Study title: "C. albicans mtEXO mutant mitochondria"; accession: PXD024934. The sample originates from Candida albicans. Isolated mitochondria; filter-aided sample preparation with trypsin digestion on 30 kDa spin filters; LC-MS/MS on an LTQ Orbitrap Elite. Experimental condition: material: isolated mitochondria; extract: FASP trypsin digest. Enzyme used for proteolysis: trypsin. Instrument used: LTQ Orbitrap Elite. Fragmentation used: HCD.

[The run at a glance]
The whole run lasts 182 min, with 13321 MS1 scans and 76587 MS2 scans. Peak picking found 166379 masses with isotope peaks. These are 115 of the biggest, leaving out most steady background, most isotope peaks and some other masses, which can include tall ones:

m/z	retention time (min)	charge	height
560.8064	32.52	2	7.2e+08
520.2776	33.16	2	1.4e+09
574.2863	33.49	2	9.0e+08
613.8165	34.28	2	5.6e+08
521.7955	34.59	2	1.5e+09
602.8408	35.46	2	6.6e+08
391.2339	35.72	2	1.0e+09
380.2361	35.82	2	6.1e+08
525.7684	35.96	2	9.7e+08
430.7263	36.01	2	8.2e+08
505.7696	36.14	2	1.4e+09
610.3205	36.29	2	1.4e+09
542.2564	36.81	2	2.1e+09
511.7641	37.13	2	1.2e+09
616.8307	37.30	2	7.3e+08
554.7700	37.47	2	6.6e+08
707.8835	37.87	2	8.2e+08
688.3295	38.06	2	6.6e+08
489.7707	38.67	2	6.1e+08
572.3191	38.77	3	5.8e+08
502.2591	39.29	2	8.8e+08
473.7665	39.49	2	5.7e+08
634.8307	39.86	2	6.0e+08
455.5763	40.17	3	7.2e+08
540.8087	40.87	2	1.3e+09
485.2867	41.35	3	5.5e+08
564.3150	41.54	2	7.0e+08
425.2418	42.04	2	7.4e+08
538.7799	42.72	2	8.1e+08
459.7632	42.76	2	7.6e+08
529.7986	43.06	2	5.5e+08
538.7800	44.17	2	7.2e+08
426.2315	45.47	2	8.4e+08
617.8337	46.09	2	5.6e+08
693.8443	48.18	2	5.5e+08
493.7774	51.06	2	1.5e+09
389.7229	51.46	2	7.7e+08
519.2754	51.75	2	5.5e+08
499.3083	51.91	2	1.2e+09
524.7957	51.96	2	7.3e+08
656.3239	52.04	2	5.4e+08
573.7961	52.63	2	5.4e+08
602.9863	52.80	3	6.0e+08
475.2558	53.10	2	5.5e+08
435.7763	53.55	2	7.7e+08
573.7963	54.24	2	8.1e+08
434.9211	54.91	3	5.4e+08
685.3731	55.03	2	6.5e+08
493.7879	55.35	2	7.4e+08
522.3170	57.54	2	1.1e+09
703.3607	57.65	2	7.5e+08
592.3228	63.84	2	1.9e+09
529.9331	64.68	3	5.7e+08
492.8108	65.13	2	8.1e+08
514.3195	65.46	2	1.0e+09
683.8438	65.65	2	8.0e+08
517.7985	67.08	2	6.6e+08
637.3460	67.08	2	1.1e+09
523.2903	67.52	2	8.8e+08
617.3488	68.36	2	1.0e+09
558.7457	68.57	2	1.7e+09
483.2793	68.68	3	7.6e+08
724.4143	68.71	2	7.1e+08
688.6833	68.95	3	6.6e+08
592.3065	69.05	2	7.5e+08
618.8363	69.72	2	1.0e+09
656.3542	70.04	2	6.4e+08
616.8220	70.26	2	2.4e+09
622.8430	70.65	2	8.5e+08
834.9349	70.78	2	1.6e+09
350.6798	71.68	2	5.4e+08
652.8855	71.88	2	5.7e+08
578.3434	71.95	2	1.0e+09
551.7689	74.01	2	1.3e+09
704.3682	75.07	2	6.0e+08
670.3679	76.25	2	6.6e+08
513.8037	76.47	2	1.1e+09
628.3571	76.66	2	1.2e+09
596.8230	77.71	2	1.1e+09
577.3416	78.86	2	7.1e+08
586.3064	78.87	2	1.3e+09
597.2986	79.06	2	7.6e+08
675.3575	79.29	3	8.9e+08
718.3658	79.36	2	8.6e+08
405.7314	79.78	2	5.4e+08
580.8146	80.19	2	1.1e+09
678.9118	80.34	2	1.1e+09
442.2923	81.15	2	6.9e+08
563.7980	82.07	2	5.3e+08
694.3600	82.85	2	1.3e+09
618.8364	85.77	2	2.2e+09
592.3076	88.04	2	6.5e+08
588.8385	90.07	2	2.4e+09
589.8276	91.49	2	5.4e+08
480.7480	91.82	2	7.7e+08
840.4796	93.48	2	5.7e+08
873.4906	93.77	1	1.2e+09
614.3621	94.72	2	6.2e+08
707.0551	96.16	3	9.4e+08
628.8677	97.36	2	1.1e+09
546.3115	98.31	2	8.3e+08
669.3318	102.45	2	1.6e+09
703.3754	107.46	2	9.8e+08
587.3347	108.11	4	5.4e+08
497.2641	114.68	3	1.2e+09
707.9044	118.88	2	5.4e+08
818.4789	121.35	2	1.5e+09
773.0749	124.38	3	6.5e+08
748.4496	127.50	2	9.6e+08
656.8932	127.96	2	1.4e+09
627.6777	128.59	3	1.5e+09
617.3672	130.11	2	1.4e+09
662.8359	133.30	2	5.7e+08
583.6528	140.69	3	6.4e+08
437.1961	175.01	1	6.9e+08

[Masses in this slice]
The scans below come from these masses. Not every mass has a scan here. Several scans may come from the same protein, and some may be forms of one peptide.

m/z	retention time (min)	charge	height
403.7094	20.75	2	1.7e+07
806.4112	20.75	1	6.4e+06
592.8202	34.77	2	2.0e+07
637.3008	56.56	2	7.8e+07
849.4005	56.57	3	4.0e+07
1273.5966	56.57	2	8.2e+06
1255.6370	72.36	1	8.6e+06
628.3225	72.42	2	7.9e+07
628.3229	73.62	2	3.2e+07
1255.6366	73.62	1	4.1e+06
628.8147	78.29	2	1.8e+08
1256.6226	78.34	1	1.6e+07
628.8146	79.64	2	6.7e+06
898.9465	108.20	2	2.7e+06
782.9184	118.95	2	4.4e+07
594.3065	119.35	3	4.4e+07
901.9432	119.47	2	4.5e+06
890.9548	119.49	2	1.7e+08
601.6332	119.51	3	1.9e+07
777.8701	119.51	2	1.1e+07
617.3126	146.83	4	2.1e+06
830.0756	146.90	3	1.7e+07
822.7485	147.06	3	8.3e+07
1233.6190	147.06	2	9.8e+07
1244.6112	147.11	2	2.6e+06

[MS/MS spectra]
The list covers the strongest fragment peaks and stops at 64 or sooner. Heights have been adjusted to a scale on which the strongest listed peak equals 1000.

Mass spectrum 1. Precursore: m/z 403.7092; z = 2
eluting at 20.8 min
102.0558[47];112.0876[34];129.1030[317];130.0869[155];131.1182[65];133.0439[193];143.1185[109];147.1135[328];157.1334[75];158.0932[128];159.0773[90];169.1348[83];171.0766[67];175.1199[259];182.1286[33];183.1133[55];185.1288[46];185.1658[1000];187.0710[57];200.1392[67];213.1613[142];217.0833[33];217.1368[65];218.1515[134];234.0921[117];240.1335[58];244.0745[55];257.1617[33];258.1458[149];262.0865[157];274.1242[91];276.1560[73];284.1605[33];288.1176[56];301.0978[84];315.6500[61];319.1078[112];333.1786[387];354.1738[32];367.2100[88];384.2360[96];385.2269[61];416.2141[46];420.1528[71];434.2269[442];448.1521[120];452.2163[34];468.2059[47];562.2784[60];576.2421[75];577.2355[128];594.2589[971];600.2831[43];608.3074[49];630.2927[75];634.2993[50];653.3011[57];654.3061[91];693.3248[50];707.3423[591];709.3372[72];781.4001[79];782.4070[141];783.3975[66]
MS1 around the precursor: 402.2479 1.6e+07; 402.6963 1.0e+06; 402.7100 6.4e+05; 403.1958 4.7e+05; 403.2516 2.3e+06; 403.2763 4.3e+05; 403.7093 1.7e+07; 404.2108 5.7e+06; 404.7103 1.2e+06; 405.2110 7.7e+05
Explained peaks:
102.0558,imm(E)
129.1030,y1-H2O
130.0869,y1-NH3
133.0439,imm(C(cam))
147.1135,y1
159.0773,internal TG
185.1658,a2
187.0710,internal GE
213.1613,b2
234.0921,internal C(cam)T-CO
244.0745,internal C(cam)T-H2O
258.1458,y2-H2O
262.0865,internal C(cam)T
274.1242,internal LC(cam)
276.1560,y2
301.0978,internal C(cam)TG-H2O
319.1078,internal C(cam)TG
333.1786,y3
354.1738,y6²⁺
416.2141,y4-H2O
434.2269,y4
448.1521,internal C(cam)TGE
576.2421,y5-H2O
577.2355,y5-NH3
594.2589,y5
707.3423,y6
Match: VLC(cam)TGEK (almost certain, 99%)
Protein: Peptidyl-prolyl cis-trans isomerase (CPR3, Q5ALM6)

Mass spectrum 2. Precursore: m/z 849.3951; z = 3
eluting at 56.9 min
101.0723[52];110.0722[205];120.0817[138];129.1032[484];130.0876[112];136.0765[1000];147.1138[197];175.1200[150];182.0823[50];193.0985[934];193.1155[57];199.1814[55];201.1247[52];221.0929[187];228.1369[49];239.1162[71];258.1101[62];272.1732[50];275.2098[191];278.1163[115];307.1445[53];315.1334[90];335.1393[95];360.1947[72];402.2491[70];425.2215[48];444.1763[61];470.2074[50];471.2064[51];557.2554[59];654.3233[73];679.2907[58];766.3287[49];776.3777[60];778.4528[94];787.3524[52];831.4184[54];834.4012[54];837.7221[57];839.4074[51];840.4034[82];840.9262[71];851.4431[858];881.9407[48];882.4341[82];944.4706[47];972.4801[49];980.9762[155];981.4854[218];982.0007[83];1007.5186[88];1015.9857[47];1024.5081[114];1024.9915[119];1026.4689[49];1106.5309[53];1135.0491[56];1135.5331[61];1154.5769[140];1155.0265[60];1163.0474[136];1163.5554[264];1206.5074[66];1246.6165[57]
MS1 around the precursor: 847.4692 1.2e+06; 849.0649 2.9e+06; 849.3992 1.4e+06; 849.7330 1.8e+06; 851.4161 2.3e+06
Explained peaks:
110.0722,imm(H)
120.0817,imm(F)
129.1032,y1-H2O
130.0876,y1-NH3
136.0765,imm(Y)
147.1138,y1
193.0985,a2
221.0929,b2
239.1162,internal TH
275.2098,y2
278.1163,b3
307.1445,a4
335.1393,b4
778.4528,y6
882.4341,y14²⁺
972.4801,y16-H2O²⁺
981.4854,y16²⁺
1007.5186,y8
1015.9857,y17-H2O²⁺
1024.9915,y17²⁺
1106.5309,y18²⁺
1135.0491,y19²⁺
1154.5769,y9
1155.0265,y20-NH3²⁺
1163.5554,y20²⁺
Match: GYGGYSPTHN(deam)NDKFNDENFIKK (about even, 55%) or GYGGYSPTHNN(deam)DKFNDENFIKK (about even, 40%)
Too few site-determining ions to place the modification firmly.
Protein: Peptidyl-prolyl cis-trans isomerase (CPR3, Q5ALM6)

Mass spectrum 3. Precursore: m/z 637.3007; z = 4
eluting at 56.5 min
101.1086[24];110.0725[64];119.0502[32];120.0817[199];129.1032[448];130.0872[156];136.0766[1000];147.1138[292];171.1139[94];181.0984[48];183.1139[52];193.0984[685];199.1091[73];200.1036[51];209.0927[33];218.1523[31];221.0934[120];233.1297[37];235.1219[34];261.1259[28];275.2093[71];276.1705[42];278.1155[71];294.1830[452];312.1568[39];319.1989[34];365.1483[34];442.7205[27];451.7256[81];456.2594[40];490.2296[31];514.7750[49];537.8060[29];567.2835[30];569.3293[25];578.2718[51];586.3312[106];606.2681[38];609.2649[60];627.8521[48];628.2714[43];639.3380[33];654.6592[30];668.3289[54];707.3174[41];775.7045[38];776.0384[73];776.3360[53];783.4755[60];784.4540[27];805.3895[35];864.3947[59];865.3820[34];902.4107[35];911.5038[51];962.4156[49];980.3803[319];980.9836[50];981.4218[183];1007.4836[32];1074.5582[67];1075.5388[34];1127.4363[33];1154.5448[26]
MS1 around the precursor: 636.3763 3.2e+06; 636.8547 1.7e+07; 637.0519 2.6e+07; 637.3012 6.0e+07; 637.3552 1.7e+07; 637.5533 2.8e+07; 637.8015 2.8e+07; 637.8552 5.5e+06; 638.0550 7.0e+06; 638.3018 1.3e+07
Explained peaks:
101.1086,imm(K)
110.0725,imm(H)
120.0817,imm(F)
129.1032,y1-H2O
130.0872,y1-NH3
136.0766,imm(Y)
147.1138,y1
171.1139,internal PT-CO
181.0984,internal PT-H2O
193.0984,a2
199.1091,internal PT
221.0934,b2
275.2093,y2
276.1705,internal KF
278.1155,b3
365.1483,internal GGYS
775.7045,y20³⁺
776.0384,y20³⁺ M+1
980.9836,y16²⁺
1154.5448,y20-NH3²⁺
Match: GYGGYSPTHNNDKFNDENFIKK as its M+1 isotope (about even, 55%) or none of these (about even, 45%)
Protein: Peptidyl-prolyl cis-trans isomerase (CPR3, Q5ALM6), if the peptide is right

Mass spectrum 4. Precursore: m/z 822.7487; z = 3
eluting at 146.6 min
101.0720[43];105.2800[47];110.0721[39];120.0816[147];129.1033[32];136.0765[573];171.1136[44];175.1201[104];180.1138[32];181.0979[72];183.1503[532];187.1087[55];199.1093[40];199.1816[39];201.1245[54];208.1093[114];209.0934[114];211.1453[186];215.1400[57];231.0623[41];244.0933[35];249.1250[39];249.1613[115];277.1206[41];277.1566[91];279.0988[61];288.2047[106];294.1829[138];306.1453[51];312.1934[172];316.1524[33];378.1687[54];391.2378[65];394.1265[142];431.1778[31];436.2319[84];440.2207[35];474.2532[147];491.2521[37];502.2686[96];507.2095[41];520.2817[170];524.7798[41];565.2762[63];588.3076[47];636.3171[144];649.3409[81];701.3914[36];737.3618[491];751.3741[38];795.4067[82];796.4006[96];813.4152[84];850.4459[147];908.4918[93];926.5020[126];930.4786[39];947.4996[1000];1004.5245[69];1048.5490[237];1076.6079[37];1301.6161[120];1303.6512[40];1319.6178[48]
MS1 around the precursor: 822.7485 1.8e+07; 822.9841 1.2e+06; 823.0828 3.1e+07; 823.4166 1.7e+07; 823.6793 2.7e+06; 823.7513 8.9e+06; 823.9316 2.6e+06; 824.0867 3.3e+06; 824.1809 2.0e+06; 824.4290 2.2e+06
Explained peaks:
101.0720,a1
120.0816,imm(F)
136.0765,imm(Y)
171.1136,internal TP-CO
175.1201,y1
181.0979,internal TP-H2O
183.1503,internal PI-CO
199.1093,internal TP
201.1245,internal VT
208.1093,b2-H2O
209.0934,b2-NH3
211.1453,internal PI
215.1400,internal IT
231.0623,internal DD
244.0933,internal EN
249.1250,internal TF
249.1613,internal LY-CO
277.1206,internal FE
277.1566,internal LY
279.0988,internal YD
294.1829,internal PIT-H2O
306.1453,b3-NH3
312.1934,internal PIT
316.1524,internal DVT
378.1687,internal TFE
394.1265,internal YDD
431.1778,internal DDVT
436.2319,y3
474.2532,y8²⁺
491.2521,internal ITFE
507.2095,internal LYDD
520.2817,b5-NH3
524.7798,y9²⁺
565.2762,y4
588.3076,internal PITFE
636.3171,y5
701.3914,internal PITFEL
737.3618,y6
795.4067,b7-H2O
813.4152,b7
850.4459,y7
908.4918,b8-H2O
926.5020,b8
930.4786,y8-NH3
947.4996,y8
1048.5490,y9
1301.6161,b11-H2O
1319.6178,b11
Match: QPPITFELYDDVTPITAENFR (almost certain, 99%)
Protein: Peptidyl-prolyl cis-trans isomerase (CPR3, Q5ALM6)

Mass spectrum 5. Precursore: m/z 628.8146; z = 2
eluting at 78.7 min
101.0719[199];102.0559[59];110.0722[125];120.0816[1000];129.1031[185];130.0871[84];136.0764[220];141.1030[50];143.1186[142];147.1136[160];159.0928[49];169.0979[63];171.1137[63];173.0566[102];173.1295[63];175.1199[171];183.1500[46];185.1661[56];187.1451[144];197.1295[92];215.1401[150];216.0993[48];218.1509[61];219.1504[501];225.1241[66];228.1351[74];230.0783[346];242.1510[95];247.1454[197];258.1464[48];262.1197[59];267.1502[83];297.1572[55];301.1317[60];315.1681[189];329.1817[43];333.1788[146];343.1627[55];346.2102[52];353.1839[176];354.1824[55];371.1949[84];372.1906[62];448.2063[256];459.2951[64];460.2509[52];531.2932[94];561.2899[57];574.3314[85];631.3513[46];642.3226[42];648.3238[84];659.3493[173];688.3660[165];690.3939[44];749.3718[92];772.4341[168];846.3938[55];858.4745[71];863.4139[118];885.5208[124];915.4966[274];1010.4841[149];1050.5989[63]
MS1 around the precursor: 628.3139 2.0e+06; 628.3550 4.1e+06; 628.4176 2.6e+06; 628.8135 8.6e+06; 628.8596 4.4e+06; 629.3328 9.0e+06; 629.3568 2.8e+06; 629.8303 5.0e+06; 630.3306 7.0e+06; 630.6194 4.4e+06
Explained peaks:
102.0559,imm(E)
120.0816,imm(F)
129.1031,y1-H2O
130.0871,y1-NH3
147.1136,y1
219.1504,a2
247.1454,b2
258.1464,y2-H2O
315.1681,y3-H2O
333.1788,y3
448.2063,y4
561.2899,y5
648.3238,y6
749.3718,y7
846.3938,y8-NH3
863.4139,y8
1010.4841,y9
Match: VFFNTSIN(deam)GEK (almost certain, 99%)
Protein: Peptidyl-prolyl cis-trans isomerase (CPR3, Q5ALM6)

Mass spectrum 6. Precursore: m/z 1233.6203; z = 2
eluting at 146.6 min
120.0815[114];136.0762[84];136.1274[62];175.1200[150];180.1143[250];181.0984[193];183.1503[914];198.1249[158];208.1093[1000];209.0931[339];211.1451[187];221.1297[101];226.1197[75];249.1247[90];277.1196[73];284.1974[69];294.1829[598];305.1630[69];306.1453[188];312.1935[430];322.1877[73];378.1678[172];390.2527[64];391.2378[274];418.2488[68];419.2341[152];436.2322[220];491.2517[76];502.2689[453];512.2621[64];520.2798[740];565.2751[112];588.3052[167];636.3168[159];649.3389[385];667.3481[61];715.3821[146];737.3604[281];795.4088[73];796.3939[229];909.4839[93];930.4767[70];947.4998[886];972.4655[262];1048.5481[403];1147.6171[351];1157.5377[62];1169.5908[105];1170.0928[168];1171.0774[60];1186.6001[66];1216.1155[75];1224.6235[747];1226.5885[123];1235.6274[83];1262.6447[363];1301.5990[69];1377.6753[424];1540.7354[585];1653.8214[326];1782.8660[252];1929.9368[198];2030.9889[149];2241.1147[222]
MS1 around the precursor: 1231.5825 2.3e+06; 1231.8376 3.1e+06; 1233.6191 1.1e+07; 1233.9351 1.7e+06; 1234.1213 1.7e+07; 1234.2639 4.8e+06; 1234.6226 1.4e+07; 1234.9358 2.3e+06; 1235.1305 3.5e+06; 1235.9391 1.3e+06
Same neutral mass as scan 4, in a different charge state and at about the same time. Shared peaks include scan 4's y1, y3, y4, y5, y6, y8 and y9.
Explained peaks:
120.0815,imm(F)
136.0762,imm(Y)
175.1200,y1
183.1503,internal PI-CO
198.1249,a2
208.1093,b2-H2O
209.0931,b2-NH3
211.1451,internal PI
221.1297,internal TF-CO
226.1197,b2
249.1247,internal TF
277.1196,internal FE
294.1829,internal PIT-H2O
305.1630,b3-H2O
306.1453,b3-NH3
312.1935,internal PIT
322.1877,y2
378.1678,internal TFE
418.2488,b4-H2O
419.2341,b4-NH3
436.2322,y3
491.2517,internal ITFE
520.2798,b5-NH3
565.2751,y4
588.3052,internal PITFE
636.3168,y5
667.3481,b6-NH3
737.3604,y6
795.4088,b7-H2O
796.3939,b7-NH3
909.4839,b8-NH3
930.4767,y8-NH3
947.4998,y8
1048.5481,y9
1147.6171,y10
1169.5908,y20²⁺
1170.0928,y20²⁺ M+1
1224.6235,parent-H2O²⁺
1262.6447,y11
1377.6753,y12
1540.7354,y13
1653.8214,y14
1782.8660,y15
1929.9368,y16
2241.1147,y19
Match: QPPITFELYDDVTPITAENFR (almost certain, 99%)
Protein: Peptidyl-prolyl cis-trans isomerase (CPR3, Q5ALM6)

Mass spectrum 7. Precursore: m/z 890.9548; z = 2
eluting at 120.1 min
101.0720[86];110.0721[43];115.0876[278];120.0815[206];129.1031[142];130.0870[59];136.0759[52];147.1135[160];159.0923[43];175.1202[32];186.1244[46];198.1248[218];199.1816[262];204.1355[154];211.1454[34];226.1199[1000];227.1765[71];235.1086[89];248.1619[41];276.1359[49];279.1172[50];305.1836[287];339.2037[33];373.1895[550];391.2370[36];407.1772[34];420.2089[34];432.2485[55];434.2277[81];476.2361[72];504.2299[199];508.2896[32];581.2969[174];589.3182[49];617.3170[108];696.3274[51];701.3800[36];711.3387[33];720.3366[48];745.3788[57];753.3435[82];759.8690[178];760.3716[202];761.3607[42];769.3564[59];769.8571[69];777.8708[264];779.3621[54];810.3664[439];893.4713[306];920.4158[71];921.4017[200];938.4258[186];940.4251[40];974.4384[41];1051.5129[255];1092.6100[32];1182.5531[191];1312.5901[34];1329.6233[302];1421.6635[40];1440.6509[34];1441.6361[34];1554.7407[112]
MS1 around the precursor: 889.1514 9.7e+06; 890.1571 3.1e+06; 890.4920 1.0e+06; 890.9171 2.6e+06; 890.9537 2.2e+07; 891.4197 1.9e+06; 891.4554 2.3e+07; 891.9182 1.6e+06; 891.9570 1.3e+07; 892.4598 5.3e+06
Explained peaks:
101.0720,imm(Q)
120.0815,imm(F)
129.1031,y1-H2O
130.0870,y1-NH3
147.1135,y1
186.1244,y2-H2O
198.1248,internal PQ-CO
199.1816,a2
204.1355,y2
211.1454,internal IP
226.1199,internal PQ
227.1765,b2
276.1359,internal QF
279.1172,internal FM
305.1836,y3
339.2037,internal IPQ
373.1895,internal PQF
407.1772,internal QFM
434.2277,y4
504.2299,internal PQFM
581.2969,y5
617.3170,internal PQFML
696.3274,y6
720.3366,y13-H2O²⁺
745.3788,internal PQFMLQ
753.3435,y7
769.3564,y14-NH3²⁺
769.8571,y14-NH3²⁺ M+1
777.8708,y14²⁺
810.3664,y8
920.4158,y9-H2O
921.4017,y9-NH3
938.4258,y9
1051.5129,y10
1182.5531,y11
1312.5901,y12-NH3
1329.6233,y12
1440.6509,y13-NH3
1554.7407,y14
Match: IIPQFMLQGGDFETGK (almost certain, 99%)
Protein: Peptidyl-prolyl cis-trans isomerase (CPR3, Q5ALM6)

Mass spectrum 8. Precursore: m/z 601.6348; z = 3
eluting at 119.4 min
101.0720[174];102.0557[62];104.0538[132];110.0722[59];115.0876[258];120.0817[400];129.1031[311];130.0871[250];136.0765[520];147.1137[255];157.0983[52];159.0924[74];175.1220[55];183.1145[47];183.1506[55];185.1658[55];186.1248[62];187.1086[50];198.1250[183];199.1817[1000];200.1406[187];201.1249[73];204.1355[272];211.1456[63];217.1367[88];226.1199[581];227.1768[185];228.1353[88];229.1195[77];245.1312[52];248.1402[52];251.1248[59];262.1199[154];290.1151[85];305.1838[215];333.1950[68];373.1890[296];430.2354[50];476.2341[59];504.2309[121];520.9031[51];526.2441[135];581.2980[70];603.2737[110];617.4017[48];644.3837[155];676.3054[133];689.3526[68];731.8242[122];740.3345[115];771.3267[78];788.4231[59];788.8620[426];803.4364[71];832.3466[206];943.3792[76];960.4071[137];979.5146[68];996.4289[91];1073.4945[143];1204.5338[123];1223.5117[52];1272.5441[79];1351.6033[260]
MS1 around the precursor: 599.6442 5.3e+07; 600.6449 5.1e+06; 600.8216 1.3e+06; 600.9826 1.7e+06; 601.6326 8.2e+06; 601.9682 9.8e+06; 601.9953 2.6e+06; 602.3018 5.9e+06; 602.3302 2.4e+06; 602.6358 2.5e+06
Relative to scan 7, the neutral mass is about 21.99 Da heavier. Shared peaks include scan 7's b2, y1, y2, y3 and y5. Shifted by that mass: scan 7's y8 to 832.3466, y9 to 960.4071, y10 to 1073.4945, y11 to 1204.5338, y12 to 1351.6033.
Explained peaks:
101.0720,imm(Q)
102.0557,imm(E)
104.0538,imm(M)
120.0817,imm(F)
129.1031,y1-H2O
130.0871,y1-NH3
147.1137,y1
183.1506,internal IP-CO
186.1248,y2-H2O
187.1086,y2-NH3
198.1250,internal PQ-CO
199.1817,a2
204.1355,y2
211.1456,internal IP
217.1367,internal ML-CO
226.1199,internal PQ
227.1768,b2
245.1312,internal ML
305.1838,y3
373.1890,internal PQF
504.2309,internal PQFM
526.2441,y14³⁺
581.2980,y5
676.3054,y12²⁺
731.8242,y13-NH3²⁺
740.3345,y13²⁺
788.8620,y14²⁺
832.3466,y8
943.3792,y9-NH3
960.4071,y9
1073.4945,y10
1204.5338,y11
1351.6033,y12
Match: IIPQFMLQGGDFETGK, carrying a sodium ion in place of a proton (+21.982 Da) at an undetermined site (highly likely, 90%)
Protein: Peptidyl-prolyl cis-trans isomerase (CPR3, Q5ALM6)

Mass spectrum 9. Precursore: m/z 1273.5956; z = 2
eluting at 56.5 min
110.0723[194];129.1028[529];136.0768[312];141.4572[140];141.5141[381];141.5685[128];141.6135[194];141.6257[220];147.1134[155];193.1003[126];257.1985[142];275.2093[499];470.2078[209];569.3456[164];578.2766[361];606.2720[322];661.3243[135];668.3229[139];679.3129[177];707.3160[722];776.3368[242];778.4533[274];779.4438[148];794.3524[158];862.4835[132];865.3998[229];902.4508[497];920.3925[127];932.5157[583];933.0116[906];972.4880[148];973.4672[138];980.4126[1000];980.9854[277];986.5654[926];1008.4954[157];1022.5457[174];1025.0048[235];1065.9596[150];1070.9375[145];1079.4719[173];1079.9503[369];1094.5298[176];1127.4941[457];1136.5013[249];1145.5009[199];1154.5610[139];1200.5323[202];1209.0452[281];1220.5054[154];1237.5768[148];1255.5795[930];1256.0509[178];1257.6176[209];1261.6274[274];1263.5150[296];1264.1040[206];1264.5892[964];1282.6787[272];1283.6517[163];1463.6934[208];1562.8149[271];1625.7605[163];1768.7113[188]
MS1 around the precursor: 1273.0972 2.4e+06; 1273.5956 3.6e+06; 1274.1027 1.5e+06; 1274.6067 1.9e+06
Explained peaks:
110.0723,imm(H)
129.1028,y1-H2O
136.0768,imm(Y)
147.1134,y1
193.1003,a2
257.1985,y2-H2O
275.2093,y2
778.4533,y6
920.3925,b9
980.9854,y16²⁺
1070.9375,b19-NH3²⁺
1127.4941,b20-NH3²⁺
1154.5610,y9
1263.5150,b12
1264.1040,parent-H2O²⁺
1264.5892,parent-NH3²⁺
1282.6787,y10
1625.7605,y13
Match: GYGGYSPTHNNDKFNDENFIKK as its M+1 isotope (more likely than not, 70%) or GYGGYSPTHNNDKFN(deam)DENFIKK (less likely, 10%) or none of these (less likely, 20%)
The 1 Da shift has two readings: isotope or deamidation.
Protein: Peptidyl-prolyl cis-trans isomerase (CPR3, Q5ALM6), if the peptide is right

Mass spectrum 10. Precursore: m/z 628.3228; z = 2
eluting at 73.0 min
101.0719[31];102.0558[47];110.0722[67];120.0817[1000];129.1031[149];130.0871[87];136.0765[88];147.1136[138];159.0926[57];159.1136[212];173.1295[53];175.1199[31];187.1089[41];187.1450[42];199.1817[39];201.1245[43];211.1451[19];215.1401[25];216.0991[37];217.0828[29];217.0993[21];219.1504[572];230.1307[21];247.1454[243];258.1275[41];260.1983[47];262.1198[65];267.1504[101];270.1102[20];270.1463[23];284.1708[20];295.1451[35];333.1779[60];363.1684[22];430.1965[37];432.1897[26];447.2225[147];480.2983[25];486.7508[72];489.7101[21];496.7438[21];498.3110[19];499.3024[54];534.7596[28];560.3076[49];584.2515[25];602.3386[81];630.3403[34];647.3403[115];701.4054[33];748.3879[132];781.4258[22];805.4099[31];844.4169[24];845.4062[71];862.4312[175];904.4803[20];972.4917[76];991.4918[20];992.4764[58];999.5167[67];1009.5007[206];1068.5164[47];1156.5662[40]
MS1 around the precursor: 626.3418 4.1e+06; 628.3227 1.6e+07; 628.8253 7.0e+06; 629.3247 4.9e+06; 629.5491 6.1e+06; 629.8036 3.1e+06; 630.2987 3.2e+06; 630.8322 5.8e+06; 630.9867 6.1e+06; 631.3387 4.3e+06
Compared with scan 5, the neutral mass is about 0.98 Da lighter. The peaks in common include scan 5's b2, y1 and y3. Shifted by that mass: scan 5's y4 to 447.2225, y5 to 560.3076, y6 to 647.3403, y7 to 748.3879, y8 to 862.4312.
Explained peaks:
102.0558,imm(E)
120.0817,imm(F)
129.1031,y1-H2O
130.0871,y1-NH3
147.1136,y1
173.1295,internal SI-CO
201.1245,internal SI
216.0991,internal NT
219.1504,a2
247.1454,b2
262.1198,internal FN
267.1504,internal FF-CO
295.1451,internal FF
333.1779,y3
363.1684,internal FNT
430.1965,y4-NH3
447.2225,y4
496.7438,y9-NH3²⁺
560.3076,y5
647.3403,y6
748.3879,y7
844.4169,y8-H2O
845.4062,y8-NH3
862.4312,y8
991.4918,y9-H2O
992.4764,y9-NH3
1009.5007,y9
1156.5662,y10
Match: VFFNTSINGEK (almost certain, 99%)
Protein: Peptidyl-prolyl cis-trans isomerase (CPR3, Q5ALM6)

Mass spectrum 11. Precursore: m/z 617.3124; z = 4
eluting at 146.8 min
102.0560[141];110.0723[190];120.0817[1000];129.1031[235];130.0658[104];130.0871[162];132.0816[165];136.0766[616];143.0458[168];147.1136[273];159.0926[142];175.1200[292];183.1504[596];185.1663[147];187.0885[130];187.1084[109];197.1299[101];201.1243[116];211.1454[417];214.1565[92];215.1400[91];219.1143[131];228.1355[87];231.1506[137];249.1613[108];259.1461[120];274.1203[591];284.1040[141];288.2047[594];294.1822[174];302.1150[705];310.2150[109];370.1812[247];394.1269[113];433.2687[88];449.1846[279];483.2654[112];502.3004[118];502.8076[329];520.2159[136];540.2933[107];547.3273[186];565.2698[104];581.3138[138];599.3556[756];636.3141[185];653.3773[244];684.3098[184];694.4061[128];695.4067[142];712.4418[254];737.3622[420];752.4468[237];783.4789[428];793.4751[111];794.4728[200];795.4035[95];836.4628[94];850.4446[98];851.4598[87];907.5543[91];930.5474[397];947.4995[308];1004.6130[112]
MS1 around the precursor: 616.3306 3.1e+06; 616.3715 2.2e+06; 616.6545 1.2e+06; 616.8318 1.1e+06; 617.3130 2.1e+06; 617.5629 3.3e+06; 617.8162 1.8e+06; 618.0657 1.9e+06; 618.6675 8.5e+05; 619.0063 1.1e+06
The same neutral mass as scan 4, in a different charge state and at about the same time. The peaks in common include scan 4's y1, y5, y6, y7 and y8.
Explained peaks:
102.0560,imm(E)
120.0817,imm(F)
136.0766,imm(Y)
175.1200,y1
394.1269,internal YDD
636.3141,y5
737.3622,y6
795.4035,b7-H2O
850.4446,y7
947.4995,y8
Match: QPPITFELYDDVTPITAENFR (highly likely, 90%)
Protein: Peptidyl-prolyl cis-trans isomerase (CPR3, Q5ALM6)
Likely also present: DWFALPVDIR, 2+, precursor 616.33. Ions: y2 288.2047, b2 302.1150, b3 449.1846, y4 502.3004, y5 599.3556, y6 712.4418, y7 783.4789, y8 930.5474

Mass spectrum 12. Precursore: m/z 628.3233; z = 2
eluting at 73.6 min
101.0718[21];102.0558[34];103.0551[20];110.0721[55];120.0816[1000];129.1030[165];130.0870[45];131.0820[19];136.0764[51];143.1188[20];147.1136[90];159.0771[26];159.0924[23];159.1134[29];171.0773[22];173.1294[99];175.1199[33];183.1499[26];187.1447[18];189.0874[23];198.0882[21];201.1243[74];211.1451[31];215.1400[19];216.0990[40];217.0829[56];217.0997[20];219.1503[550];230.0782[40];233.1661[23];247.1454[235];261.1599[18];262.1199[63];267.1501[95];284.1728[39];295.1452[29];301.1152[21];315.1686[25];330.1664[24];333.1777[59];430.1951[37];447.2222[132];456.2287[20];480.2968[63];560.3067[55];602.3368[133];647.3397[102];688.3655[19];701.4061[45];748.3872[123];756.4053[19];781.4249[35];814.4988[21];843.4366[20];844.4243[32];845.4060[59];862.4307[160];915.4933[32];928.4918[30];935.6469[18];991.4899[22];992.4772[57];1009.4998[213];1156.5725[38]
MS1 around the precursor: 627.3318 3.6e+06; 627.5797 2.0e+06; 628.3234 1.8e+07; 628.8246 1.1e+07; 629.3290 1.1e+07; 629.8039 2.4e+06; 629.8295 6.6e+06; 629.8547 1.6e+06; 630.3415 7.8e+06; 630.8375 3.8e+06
The same precursor as scan 10. Shared peaks include that scan's y3, y4, y5, y6, y7, y8, y9 and y10.
Explained peaks:
102.0558,imm(E)
120.0816,imm(F)
129.1030,y1-H2O
130.0870,y1-NH3
147.1136,y1
171.0773,internal TS-H2O
173.1294,internal SI-CO
189.0874,internal TS
198.0882,internal NT-H2O
201.1243,internal SI
216.0990,internal NT
219.1503,a2
247.1454,b2
262.1199,internal FN
267.1501,internal FF-CO
295.1452,internal FF
301.1152,internal NGE
315.1686,y3-H2O
333.1777,y3
430.1951,y4-NH3
447.2222,y4
560.3067,y5
647.3397,y6
748.3872,y7
844.4243,y8-H2O
845.4060,y8-NH3
862.4307,y8
991.4899,y9-H2O
992.4772,y9-NH3
1009.4998,y9
1156.5725,y10
Match: VFFNTSINGEK (almost certain, 99%)
Protein: Peptidyl-prolyl cis-trans isomerase (CPR3, Q5ALM6)

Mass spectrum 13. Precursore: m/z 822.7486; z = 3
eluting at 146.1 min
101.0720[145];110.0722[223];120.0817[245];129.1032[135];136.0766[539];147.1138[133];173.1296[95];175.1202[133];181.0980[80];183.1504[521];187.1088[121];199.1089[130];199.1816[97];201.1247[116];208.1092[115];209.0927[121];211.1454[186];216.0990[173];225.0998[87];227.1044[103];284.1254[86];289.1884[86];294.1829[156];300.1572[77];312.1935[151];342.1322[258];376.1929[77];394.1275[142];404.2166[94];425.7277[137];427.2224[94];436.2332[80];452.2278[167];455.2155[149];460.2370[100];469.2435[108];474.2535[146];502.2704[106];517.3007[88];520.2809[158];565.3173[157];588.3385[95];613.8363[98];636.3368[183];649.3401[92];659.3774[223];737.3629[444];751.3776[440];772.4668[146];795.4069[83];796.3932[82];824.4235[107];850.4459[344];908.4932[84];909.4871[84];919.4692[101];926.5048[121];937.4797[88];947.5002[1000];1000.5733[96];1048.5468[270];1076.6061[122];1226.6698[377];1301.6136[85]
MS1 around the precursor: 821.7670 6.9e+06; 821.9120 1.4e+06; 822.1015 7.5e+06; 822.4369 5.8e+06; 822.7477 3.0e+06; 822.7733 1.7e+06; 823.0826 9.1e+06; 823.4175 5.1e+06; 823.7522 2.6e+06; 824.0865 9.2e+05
Same precursor as scan 4. Shared peaks include scan 4's b8, y1, y3, y6, y7, y8, y8²⁺ and y9.
Explained peaks:
101.0720,a1
120.0817,imm(F)
136.0766,imm(Y)
173.1296,internal VT-CO
175.1202,y1
181.0980,internal TP-H2O
183.1504,internal PI-CO
199.1089,internal TP
201.1247,internal VT
208.1092,b2-H2O
209.0927,b2-NH3
211.1454,internal PI
294.1829,internal PIT-H2O
312.1935,internal PIT
394.1275,internal YDD
425.7277,y7²⁺
436.2332,y3
474.2535,y8²⁺
520.2809,b5-NH3
737.3629,y6
795.4069,b7-H2O
796.3932,b7-NH3
850.4459,y7
908.4932,b8-H2O
926.5048,b8
947.5002,y8
1048.5468,y9
1301.6136,b11-H2O
Match: QPPITFELYDDVTPITAENFR (highly likely, 90%)
Protein: Peptidyl-prolyl cis-trans isomerase (CPR3, Q5ALM6)
Likely also present: HSQVLADVSQATPEDIIAAIDAAK, 3+, precursor 821.77. Ions: y1 147.1138, b2 225.0998, y3 289.1884, y4 404.2166, b4 452.2278, y5 517.3007, b5 565.3173, y6 588.3385, y7 659.3774, b7 751.3776, y8 772.4668, b9 937.4797, y10 1000.5733, y12 1226.6698

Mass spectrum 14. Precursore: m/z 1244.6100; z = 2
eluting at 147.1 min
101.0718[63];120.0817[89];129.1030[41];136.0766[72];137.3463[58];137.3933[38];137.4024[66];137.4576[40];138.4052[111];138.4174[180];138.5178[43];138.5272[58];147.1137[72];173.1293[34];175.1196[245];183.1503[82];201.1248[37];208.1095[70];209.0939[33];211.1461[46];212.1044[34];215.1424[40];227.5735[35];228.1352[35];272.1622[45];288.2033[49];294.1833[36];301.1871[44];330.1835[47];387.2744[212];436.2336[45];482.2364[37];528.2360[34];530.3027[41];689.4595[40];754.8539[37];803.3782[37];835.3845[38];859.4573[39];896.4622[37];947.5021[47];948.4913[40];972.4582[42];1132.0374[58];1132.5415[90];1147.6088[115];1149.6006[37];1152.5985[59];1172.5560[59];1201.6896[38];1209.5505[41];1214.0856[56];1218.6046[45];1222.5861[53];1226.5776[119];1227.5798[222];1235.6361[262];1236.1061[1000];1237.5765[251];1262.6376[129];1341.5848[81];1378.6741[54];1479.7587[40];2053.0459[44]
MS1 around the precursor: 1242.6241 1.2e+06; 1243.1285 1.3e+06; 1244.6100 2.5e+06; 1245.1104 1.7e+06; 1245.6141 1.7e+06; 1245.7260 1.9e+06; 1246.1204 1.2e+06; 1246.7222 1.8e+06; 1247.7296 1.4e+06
Explained peaks:
101.0718,a1
120.0817,imm(F)
136.0766,imm(Y)
173.1293,internal VT-CO
175.1196,y1
183.1503,internal PI-CO
201.1248,internal VT
208.1095,b2-H2O
209.0939,b2-NH3
211.1461,internal PI
436.2336,y3
835.3845,b7
947.5021,y8
948.4913,b8
1132.0374,y19²⁺
1132.5415,y19²⁺ M+1
1147.6088,y10
1209.5505,b10-NH3
1226.5776,b10
1236.1061,parent-NH3²⁺
1262.6376,y11
1341.5848,b11
Match: QPPITFELYDDVTPITAENFR with a sodium ion in place of a proton (+21.982 Da); the site is not settled (about even, 40%) or none of these (about even, 60%)
Protein: Peptidyl-prolyl cis-trans isomerase (CPR3, Q5ALM6), if the peptide is right

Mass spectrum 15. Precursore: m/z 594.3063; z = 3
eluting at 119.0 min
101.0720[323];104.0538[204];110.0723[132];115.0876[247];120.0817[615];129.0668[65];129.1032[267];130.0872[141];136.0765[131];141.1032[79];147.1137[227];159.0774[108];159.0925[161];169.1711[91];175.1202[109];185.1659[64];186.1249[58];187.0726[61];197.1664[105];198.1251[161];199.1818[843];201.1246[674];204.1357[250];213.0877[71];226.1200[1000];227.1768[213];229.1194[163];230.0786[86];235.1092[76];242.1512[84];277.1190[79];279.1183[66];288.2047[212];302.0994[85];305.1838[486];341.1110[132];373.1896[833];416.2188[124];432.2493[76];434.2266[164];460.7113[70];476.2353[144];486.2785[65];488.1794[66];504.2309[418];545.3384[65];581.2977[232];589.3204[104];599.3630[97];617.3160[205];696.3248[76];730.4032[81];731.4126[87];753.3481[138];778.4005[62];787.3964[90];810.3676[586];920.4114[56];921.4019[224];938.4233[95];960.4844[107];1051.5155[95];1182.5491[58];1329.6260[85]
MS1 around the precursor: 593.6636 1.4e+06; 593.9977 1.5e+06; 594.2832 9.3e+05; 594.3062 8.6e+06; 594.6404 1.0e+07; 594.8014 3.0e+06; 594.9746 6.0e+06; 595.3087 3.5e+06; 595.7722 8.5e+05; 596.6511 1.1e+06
Same neutral mass as scan 7, in a different charge state. The peaks in common include scan 7's y5, y6, y7, y8, y9, y10, y11 and y12.
Explained peaks:
101.0720,imm(Q)
104.0538,imm(M)
120.0817,imm(F)
129.1032,y1-H2O
130.0872,y1-NH3
147.1137,y1
159.0774,internal TG
186.1249,y2-H2O
198.1251,internal PQ-CO
199.1818,a2
204.1357,y2
226.1200,internal PQ
227.1768,b2
230.0786,internal GGD
242.1512,internal LQ
277.1190,internal FE
279.1183,internal FM
305.1838,y3
373.1896,internal PQF
416.2188,y4-H2O
434.2266,y4
460.7113,y9-H2O²⁺
504.2309,internal PQFM
581.2977,y5
599.3630,b5
617.3160,internal PQFML
696.3248,y6
730.4032,b6
753.3481,y7
810.3676,y8
920.4114,y9-H2O
921.4019,y9-NH3
938.4233,y9
1051.5155,y10
1182.5491,y11
1329.6260,y12
Match: IIPQFMLQGGDFETGK (almost certain, 99%)
Protein: Peptidyl-prolyl cis-trans isomerase (CPR3, Q5ALM6)

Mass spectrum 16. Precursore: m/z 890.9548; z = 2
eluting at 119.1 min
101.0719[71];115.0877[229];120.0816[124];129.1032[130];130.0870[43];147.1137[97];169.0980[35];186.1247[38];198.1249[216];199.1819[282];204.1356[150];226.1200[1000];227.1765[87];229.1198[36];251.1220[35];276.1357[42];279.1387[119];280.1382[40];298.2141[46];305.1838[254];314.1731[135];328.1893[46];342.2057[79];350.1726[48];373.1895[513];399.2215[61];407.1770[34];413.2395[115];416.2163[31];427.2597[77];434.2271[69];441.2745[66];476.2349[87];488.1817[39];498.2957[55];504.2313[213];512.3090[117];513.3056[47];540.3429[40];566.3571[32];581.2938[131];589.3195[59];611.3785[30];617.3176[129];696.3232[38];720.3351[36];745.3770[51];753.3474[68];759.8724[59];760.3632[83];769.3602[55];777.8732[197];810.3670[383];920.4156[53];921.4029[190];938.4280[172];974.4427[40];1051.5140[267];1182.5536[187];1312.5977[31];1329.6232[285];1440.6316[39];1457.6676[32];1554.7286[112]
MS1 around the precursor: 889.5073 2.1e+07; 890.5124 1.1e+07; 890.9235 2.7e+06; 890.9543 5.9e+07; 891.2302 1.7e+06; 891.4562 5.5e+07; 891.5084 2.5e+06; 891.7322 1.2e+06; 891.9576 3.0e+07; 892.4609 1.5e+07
The same precursor as scan 7. Recurring here: scan 7's y7, y8, y9, y10, y11, y12, y14 and y14²⁺.
Explained peaks:
101.0719,imm(Q)
120.0816,imm(F)
129.1032,y1-H2O
130.0870,y1-NH3
147.1137,y1
186.1247,y2-H2O
198.1249,internal PQ-CO
199.1819,a2
204.1356,y2
226.1200,internal PQ
227.1765,b2
276.1357,internal QF
305.1838,y3
373.1895,internal PQF
407.1770,internal QFM
416.2163,y4-H2O
434.2271,y4
504.2313,internal PQFM
581.2938,y5
617.3176,internal PQFML
696.3232,y6
720.3351,y13-H2O²⁺
745.3770,internal PQFMLQ
753.3474,y7
769.3602,y14-NH3²⁺
777.8732,y14²⁺
810.3670,y8
920.4156,y9-H2O
921.4029,y9-NH3
938.4280,y9
1051.5140,y10
1182.5536,y11
1312.5977,y12-NH3
1329.6232,y12
1554.7286,y14
Match: IIPQFMLQGGDFETGK (almost certain, 99%)
Protein: Peptidyl-prolyl cis-trans isomerase (CPR3, Q5ALM6)

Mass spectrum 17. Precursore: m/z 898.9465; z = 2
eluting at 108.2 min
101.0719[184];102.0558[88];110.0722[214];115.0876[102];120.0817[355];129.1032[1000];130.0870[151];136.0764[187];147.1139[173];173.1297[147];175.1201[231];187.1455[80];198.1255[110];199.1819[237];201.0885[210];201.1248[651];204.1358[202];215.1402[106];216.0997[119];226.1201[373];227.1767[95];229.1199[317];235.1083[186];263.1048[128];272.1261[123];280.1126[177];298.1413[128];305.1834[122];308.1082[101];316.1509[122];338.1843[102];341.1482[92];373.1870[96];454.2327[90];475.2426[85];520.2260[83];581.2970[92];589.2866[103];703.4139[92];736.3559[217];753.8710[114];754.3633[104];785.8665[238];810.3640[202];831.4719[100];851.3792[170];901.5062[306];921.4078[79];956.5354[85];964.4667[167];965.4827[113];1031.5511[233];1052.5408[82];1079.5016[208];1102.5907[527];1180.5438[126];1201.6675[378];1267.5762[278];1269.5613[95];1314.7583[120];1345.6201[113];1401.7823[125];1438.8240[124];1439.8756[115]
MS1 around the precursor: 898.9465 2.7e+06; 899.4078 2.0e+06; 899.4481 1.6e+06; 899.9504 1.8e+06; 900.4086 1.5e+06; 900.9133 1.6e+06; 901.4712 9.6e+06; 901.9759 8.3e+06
Compared with scan 15, the neutral mass is about 15.98 Da heavier. Shared peaks include scan 15's b2, y1, y2, y3, y5 and y8. Moved by the same mass: that scan's y12 to 1345.6201.
Explained peaks:
101.0719,imm(Q)
102.0558,imm(E)
120.0817,imm(F)
129.1032,y1-H2O
130.0870,y1-NH3
147.1139,y1
199.1819,a2
204.1358,y2
227.1767,b2
305.1834,y3
581.2970,y5
753.8710,y14-CH4SO²⁺
785.8665,y14²⁺
810.3640,y8
921.4078,y9-NH3
1180.5438,y11-H2O
1345.6201,y12
Match: IIPQFM(ox)LQGGDFETGK (highly likely, 90%)
Protein: Peptidyl-prolyl cis-trans isomerase (CPR3, Q5ALM6)

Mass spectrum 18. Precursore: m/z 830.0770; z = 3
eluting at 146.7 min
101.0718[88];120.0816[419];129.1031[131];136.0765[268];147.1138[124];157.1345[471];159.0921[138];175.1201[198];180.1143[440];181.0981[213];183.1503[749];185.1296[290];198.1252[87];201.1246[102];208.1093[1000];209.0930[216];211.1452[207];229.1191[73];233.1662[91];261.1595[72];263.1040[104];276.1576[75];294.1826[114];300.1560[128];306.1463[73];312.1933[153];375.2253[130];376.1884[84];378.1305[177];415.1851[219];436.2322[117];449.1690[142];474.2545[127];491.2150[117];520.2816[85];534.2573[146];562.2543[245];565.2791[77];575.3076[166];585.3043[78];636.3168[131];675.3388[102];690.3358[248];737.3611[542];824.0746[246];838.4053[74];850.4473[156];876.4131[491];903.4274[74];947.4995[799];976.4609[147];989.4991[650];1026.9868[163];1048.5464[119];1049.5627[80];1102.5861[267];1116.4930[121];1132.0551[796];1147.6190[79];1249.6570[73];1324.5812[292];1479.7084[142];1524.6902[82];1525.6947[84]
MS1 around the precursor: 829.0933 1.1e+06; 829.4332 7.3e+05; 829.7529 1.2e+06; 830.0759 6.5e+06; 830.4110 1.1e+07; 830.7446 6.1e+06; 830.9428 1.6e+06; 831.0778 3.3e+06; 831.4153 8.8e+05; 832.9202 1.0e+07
Compared with scan 6, this peptide measures about 21.98 Da heavier. Recurring here: scan 6's y1, y3, y4, y5, y6, y8, y9 and y10.
Explained peaks:
101.0718,a1
120.0816,imm(F)
136.0765,imm(Y)
175.1201,y1
183.1503,internal PI-CO
198.1252,a2
201.1246,internal VT
208.1093,b2-H2O
209.0930,b2-NH3
211.1452,internal PI
294.1826,internal PIT-H2O
306.1463,b3-NH3
312.1933,internal PIT
436.2322,y3
474.2545,y8²⁺
520.2816,b5-NH3
565.2791,y4
636.3168,y5
737.3611,y6
824.0746,parent-H2O³⁺
838.4053,y14²⁺
850.4473,y7
947.4995,y8
976.4609,y16²⁺
1026.9868,y17²⁺
1048.5464,y9
1132.0551,y19²⁺
1147.6190,y10
1324.5812,b11-NH3
1524.6902,b13-NH3
1525.6947,b13-NH3 M+1
Match: QPPITFELYDDVTPITAENFR, carrying a sodium ion in place of a proton (+21.982 Da) at an undetermined site (highly likely, 90%)
Protein: Peptidyl-prolyl cis-trans isomerase (CPR3, Q5ALM6)

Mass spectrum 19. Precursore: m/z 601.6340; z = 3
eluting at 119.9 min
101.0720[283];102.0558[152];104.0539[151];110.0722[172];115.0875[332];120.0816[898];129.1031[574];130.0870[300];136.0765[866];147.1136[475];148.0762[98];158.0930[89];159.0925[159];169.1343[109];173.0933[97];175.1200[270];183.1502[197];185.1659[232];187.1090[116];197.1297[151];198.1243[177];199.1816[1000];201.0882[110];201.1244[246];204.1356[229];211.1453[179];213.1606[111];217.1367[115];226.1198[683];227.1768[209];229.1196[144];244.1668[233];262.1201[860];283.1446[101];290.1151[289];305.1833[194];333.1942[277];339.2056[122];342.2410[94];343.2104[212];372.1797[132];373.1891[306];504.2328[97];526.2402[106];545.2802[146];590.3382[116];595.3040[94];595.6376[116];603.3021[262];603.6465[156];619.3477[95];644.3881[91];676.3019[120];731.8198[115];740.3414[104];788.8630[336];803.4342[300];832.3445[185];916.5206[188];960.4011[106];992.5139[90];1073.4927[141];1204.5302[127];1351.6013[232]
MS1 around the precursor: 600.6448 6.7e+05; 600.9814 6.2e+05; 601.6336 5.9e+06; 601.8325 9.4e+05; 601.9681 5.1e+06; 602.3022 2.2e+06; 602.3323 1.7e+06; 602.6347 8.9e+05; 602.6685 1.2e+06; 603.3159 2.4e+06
Same precursor as scan 8. Recurring here: that scan's y9, y10, y11, y12, y12²⁺, y13²⁺, y14²⁺ and y14³⁺.
Explained peaks:
101.0720,imm(Q)
102.0558,imm(E)
104.0539,imm(M)
120.0816,imm(F)
129.1031,y1-H2O
130.0870,y1-NH3
147.1136,y1
187.1090,y2-NH3
199.1816,a2
204.1356,y2
227.1768,b2
305.1833,y3
339.2056,internal IPQ
373.1891,internal PQF
504.2328,internal PQFM
526.2402,y14³⁺
595.6376,parent-H2O³⁺
676.3019,y12²⁺
731.8198,y13-NH3²⁺
740.3414,y13²⁺
788.8630,y14²⁺
832.3445,y8
960.4011,y9
1073.4927,y10
1204.5302,y11
1351.6013,y12
Match: IIPQFMLQGGDFETGK, carrying a sodium ion in place of a proton (+21.982 Da) at an undetermined site (highly likely, 90%)
Protein: Peptidyl-prolyl cis-trans isomerase (CPR3, Q5ALM6)

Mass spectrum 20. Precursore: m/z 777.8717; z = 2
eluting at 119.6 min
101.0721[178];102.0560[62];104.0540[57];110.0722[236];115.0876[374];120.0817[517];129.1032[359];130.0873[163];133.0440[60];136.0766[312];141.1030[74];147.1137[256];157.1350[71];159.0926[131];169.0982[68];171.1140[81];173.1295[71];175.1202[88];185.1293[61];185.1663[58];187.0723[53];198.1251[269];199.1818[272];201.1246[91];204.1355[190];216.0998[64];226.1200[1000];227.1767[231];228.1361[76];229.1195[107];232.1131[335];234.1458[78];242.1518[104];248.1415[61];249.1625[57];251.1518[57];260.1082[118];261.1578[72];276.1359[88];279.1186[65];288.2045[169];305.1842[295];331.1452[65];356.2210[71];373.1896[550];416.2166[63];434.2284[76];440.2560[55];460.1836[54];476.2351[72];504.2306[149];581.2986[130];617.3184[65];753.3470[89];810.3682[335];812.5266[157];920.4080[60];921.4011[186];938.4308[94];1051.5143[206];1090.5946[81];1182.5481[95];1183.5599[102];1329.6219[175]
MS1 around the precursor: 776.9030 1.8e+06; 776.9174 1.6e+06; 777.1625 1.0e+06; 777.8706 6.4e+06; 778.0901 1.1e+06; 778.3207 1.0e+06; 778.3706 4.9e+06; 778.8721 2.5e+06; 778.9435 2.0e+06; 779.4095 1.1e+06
Against scan 7, the neutral mass is about 226.17 Da lighter. The two peak together, so the shorter may have broken off the longer in the ion source. The peaks in common include scan 7's y4, y5, y7, y8, y9, y10, y11 and y12.
Explained peaks:
101.0721,imm(Q)
102.0560,imm(E)
104.0540,imm(M)
120.0817,imm(F)
129.1032,y1-H2O
130.0873,y1-NH3
147.1137,y1
198.1251,a2
204.1355,y2
226.1200,b2
242.1518,internal LQ
248.1415,internal QF-CO
276.1359,internal QF
279.1186,internal FM
305.1842,y3
373.1896,b3
416.2166,y4-H2O
434.2284,y4
476.2351,a4
504.2306,b4
581.2986,y5
617.3184,b5
753.3470,y7
810.3682,y8
921.4011,y9-NH3
938.4308,y9
1051.5143,y10
1182.5481,y11
1183.5599,y11 M+1
1329.6219,y12
Match: PQFMLQGGDFETGK (almost certain, 99%)
Protein: Peptidyl-prolyl cis-trans isomerase (CPR3, Q5ALM6)

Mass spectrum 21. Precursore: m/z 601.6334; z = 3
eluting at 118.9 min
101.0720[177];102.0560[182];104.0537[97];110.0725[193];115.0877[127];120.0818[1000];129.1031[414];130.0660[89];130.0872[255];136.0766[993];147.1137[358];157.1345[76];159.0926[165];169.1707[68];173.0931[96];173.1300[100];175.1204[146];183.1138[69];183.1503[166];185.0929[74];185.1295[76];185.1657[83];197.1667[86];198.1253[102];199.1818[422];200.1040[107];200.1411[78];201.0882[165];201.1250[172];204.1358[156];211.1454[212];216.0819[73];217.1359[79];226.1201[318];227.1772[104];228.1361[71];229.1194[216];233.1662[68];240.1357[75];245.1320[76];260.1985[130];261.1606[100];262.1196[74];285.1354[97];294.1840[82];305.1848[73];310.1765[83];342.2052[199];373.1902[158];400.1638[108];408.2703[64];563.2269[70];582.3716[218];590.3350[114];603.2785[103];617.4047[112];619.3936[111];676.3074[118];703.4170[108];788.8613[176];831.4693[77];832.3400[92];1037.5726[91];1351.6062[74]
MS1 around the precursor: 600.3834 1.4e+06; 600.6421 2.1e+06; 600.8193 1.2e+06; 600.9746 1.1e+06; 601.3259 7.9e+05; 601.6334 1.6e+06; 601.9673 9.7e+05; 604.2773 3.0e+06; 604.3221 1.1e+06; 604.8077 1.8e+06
Explained peaks:
101.0720,imm(Q)
104.0537,imm(M)
120.0818,imm(F)
129.1031,y1-H2O
130.0872,y1-NH3
147.1137,y1
199.1818,a2
204.1358,y2
227.1772,b2
305.1848,y3
373.1902,internal PQF
603.2785,y5
676.3074,y12²⁺
788.8613,y14²⁺
1351.6062,y12
Match: IIPQFMLQGGDFETGK with a sodium ion in place of a proton (+21.982 Da) (unlocalised) (about even, 40%) or none of these (about even, 60%)
Protein: Peptidyl-prolyl cis-trans isomerase (CPR3, Q5ALM6), if the peptide is right

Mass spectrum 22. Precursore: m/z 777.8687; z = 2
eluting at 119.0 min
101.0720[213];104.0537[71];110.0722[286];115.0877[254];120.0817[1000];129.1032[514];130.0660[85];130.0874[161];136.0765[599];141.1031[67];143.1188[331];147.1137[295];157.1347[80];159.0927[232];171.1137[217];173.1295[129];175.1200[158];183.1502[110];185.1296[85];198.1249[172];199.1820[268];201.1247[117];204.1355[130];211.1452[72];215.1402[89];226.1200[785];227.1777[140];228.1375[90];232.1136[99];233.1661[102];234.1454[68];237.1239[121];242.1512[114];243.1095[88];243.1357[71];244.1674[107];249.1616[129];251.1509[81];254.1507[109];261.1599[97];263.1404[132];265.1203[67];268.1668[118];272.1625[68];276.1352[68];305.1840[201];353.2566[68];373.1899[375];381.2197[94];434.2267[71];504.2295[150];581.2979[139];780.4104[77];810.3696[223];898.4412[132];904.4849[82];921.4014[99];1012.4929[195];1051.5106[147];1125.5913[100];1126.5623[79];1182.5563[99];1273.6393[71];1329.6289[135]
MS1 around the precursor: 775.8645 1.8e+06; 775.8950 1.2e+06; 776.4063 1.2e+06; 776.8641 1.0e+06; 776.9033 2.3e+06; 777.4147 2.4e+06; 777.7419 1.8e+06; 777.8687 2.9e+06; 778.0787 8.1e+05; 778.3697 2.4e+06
Same precursor as scan 20. Shared peaks include scan 20's y2, y3, y4, y5, y8, y10, y11 and y12.
Explained peaks:
101.0720,imm(Q)
104.0537,imm(M)
120.0817,imm(F)
129.1032,y1-H2O
130.0874,y1-NH3
147.1137,y1
198.1249,a2
204.1355,y2
226.1200,b2
243.1095,internal QGG
305.1840,y3
373.1899,b3
434.2267,y4
504.2295,b4
581.2979,y5
810.3696,y8
921.4014,y9-NH3
1051.5106,y10
1182.5563,y11
1329.6289,y12
Match: PQFMLQGGDFETGK (almost certain, 99%)
Protein: Peptidyl-prolyl cis-trans isomerase (CPR3, Q5ALM6)

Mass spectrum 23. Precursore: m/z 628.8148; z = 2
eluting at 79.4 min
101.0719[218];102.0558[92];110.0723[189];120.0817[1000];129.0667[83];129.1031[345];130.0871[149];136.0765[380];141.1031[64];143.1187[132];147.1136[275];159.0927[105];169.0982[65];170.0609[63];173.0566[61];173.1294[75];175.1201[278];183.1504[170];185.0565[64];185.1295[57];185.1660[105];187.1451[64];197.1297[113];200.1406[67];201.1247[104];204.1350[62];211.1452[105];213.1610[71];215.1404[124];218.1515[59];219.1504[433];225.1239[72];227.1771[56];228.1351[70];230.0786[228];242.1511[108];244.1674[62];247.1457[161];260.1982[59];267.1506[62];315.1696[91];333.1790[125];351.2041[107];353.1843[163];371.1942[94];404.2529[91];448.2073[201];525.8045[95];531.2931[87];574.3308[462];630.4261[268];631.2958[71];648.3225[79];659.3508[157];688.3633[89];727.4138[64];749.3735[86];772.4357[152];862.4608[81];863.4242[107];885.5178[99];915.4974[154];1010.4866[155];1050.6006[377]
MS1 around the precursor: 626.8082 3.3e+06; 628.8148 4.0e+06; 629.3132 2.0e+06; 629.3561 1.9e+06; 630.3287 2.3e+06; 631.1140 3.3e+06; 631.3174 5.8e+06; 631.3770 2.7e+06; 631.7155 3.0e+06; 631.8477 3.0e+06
Same precursor as scan 5. Shared peaks include scan 5's b2, y1, y3, y4, y6, y7, y8 and y9.
Explained peaks:
102.0558,imm(E)
120.0817,imm(F)
129.1031,y1-H2O
130.0871,y1-NH3
147.1136,y1
219.1504,a2
247.1457,b2
315.1696,y3-H2O
333.1790,y3
448.2073,y4
631.2958,y6-NH3
648.3225,y6
749.3735,y7
863.4242,y8
1010.4866,y9
Match: VFFNTSIN(deam)GEK (almost certain, 99%)
Protein: Peptidyl-prolyl cis-trans isomerase (CPR3, Q5ALM6)

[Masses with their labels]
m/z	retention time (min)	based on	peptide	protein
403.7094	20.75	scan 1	VLC(cam)TGEK	CPR3
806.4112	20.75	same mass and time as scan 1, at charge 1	VLC(cam)TGEK	CPR3
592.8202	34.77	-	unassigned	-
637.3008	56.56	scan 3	GYGGYSPTHNNDKFNDENFIKK as its M+1 isotope (uncertain)	CPR3, if the peptide is right
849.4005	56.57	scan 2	GYGGYSPTHN(deam)NDKFNDENFIKK (site uncertain)	CPR3
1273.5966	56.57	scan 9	GYGGYSPTHNNDKFNDENFIKK as its M+1 isotope (uncertain)	CPR3, if the peptide is right
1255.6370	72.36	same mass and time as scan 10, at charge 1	VFFNTSINGEK	CPR3
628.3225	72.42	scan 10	VFFNTSINGEK	CPR3
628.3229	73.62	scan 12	VFFNTSINGEK	CPR3
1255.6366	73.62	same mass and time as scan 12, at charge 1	VFFNTSINGEK	CPR3
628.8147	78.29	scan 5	VFFNTSIN(deam)GEK	CPR3
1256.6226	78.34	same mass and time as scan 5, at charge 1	VFFNTSIN(deam)GEK	CPR3
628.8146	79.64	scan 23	VFFNTSIN(deam)GEK	CPR3
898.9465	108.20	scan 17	IIPQFM(ox)LQGGDFETGK	CPR3
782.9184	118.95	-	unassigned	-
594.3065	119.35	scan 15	IIPQFMLQGGDFETGK	CPR3
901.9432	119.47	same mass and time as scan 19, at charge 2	IIPQFMLQGGDFETGK + a sodium ion in place of a proton (+21.982 Da) (site open)	CPR3
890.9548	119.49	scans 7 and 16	IIPQFMLQGGDFETGK	CPR3
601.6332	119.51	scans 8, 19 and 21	IIPQFMLQGGDFETGK + a sodium ion in place of a proton (+21.982 Da) (site open)	CPR3
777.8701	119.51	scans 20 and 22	PQFMLQGGDFETGK	CPR3
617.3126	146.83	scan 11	QPPITFELYDDVTPITAENFR	CPR3
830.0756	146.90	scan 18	QPPITFELYDDVTPITAENFR, carrying a sodium ion in place of a proton (+21.982 Da) at an undetermined site	CPR3
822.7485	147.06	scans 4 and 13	QPPITFELYDDVTPITAENFR	CPR3
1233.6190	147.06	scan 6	QPPITFELYDDVTPITAENFR	CPR3
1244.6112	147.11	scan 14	QPPITFELYDDVTPITAENFR + a sodium ion in place of a proton (+21.982 Da) (site open) (only a guess)	CPR3, if the peptide is right

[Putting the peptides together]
- Scans 1, 2, 4, 5, 6, 7, 8, 10, 11, 12, 13, 15, 16, 17, 18, 19, 20, 22 and 23: 6 peptides of Peptidyl-prolyl cis-trans isomerase (CPR3, Q5ALM6). These scans cover residues 29-67 and 79-116 of its 191 residues. Scans 3, 9, 14 and 21 may belong here too.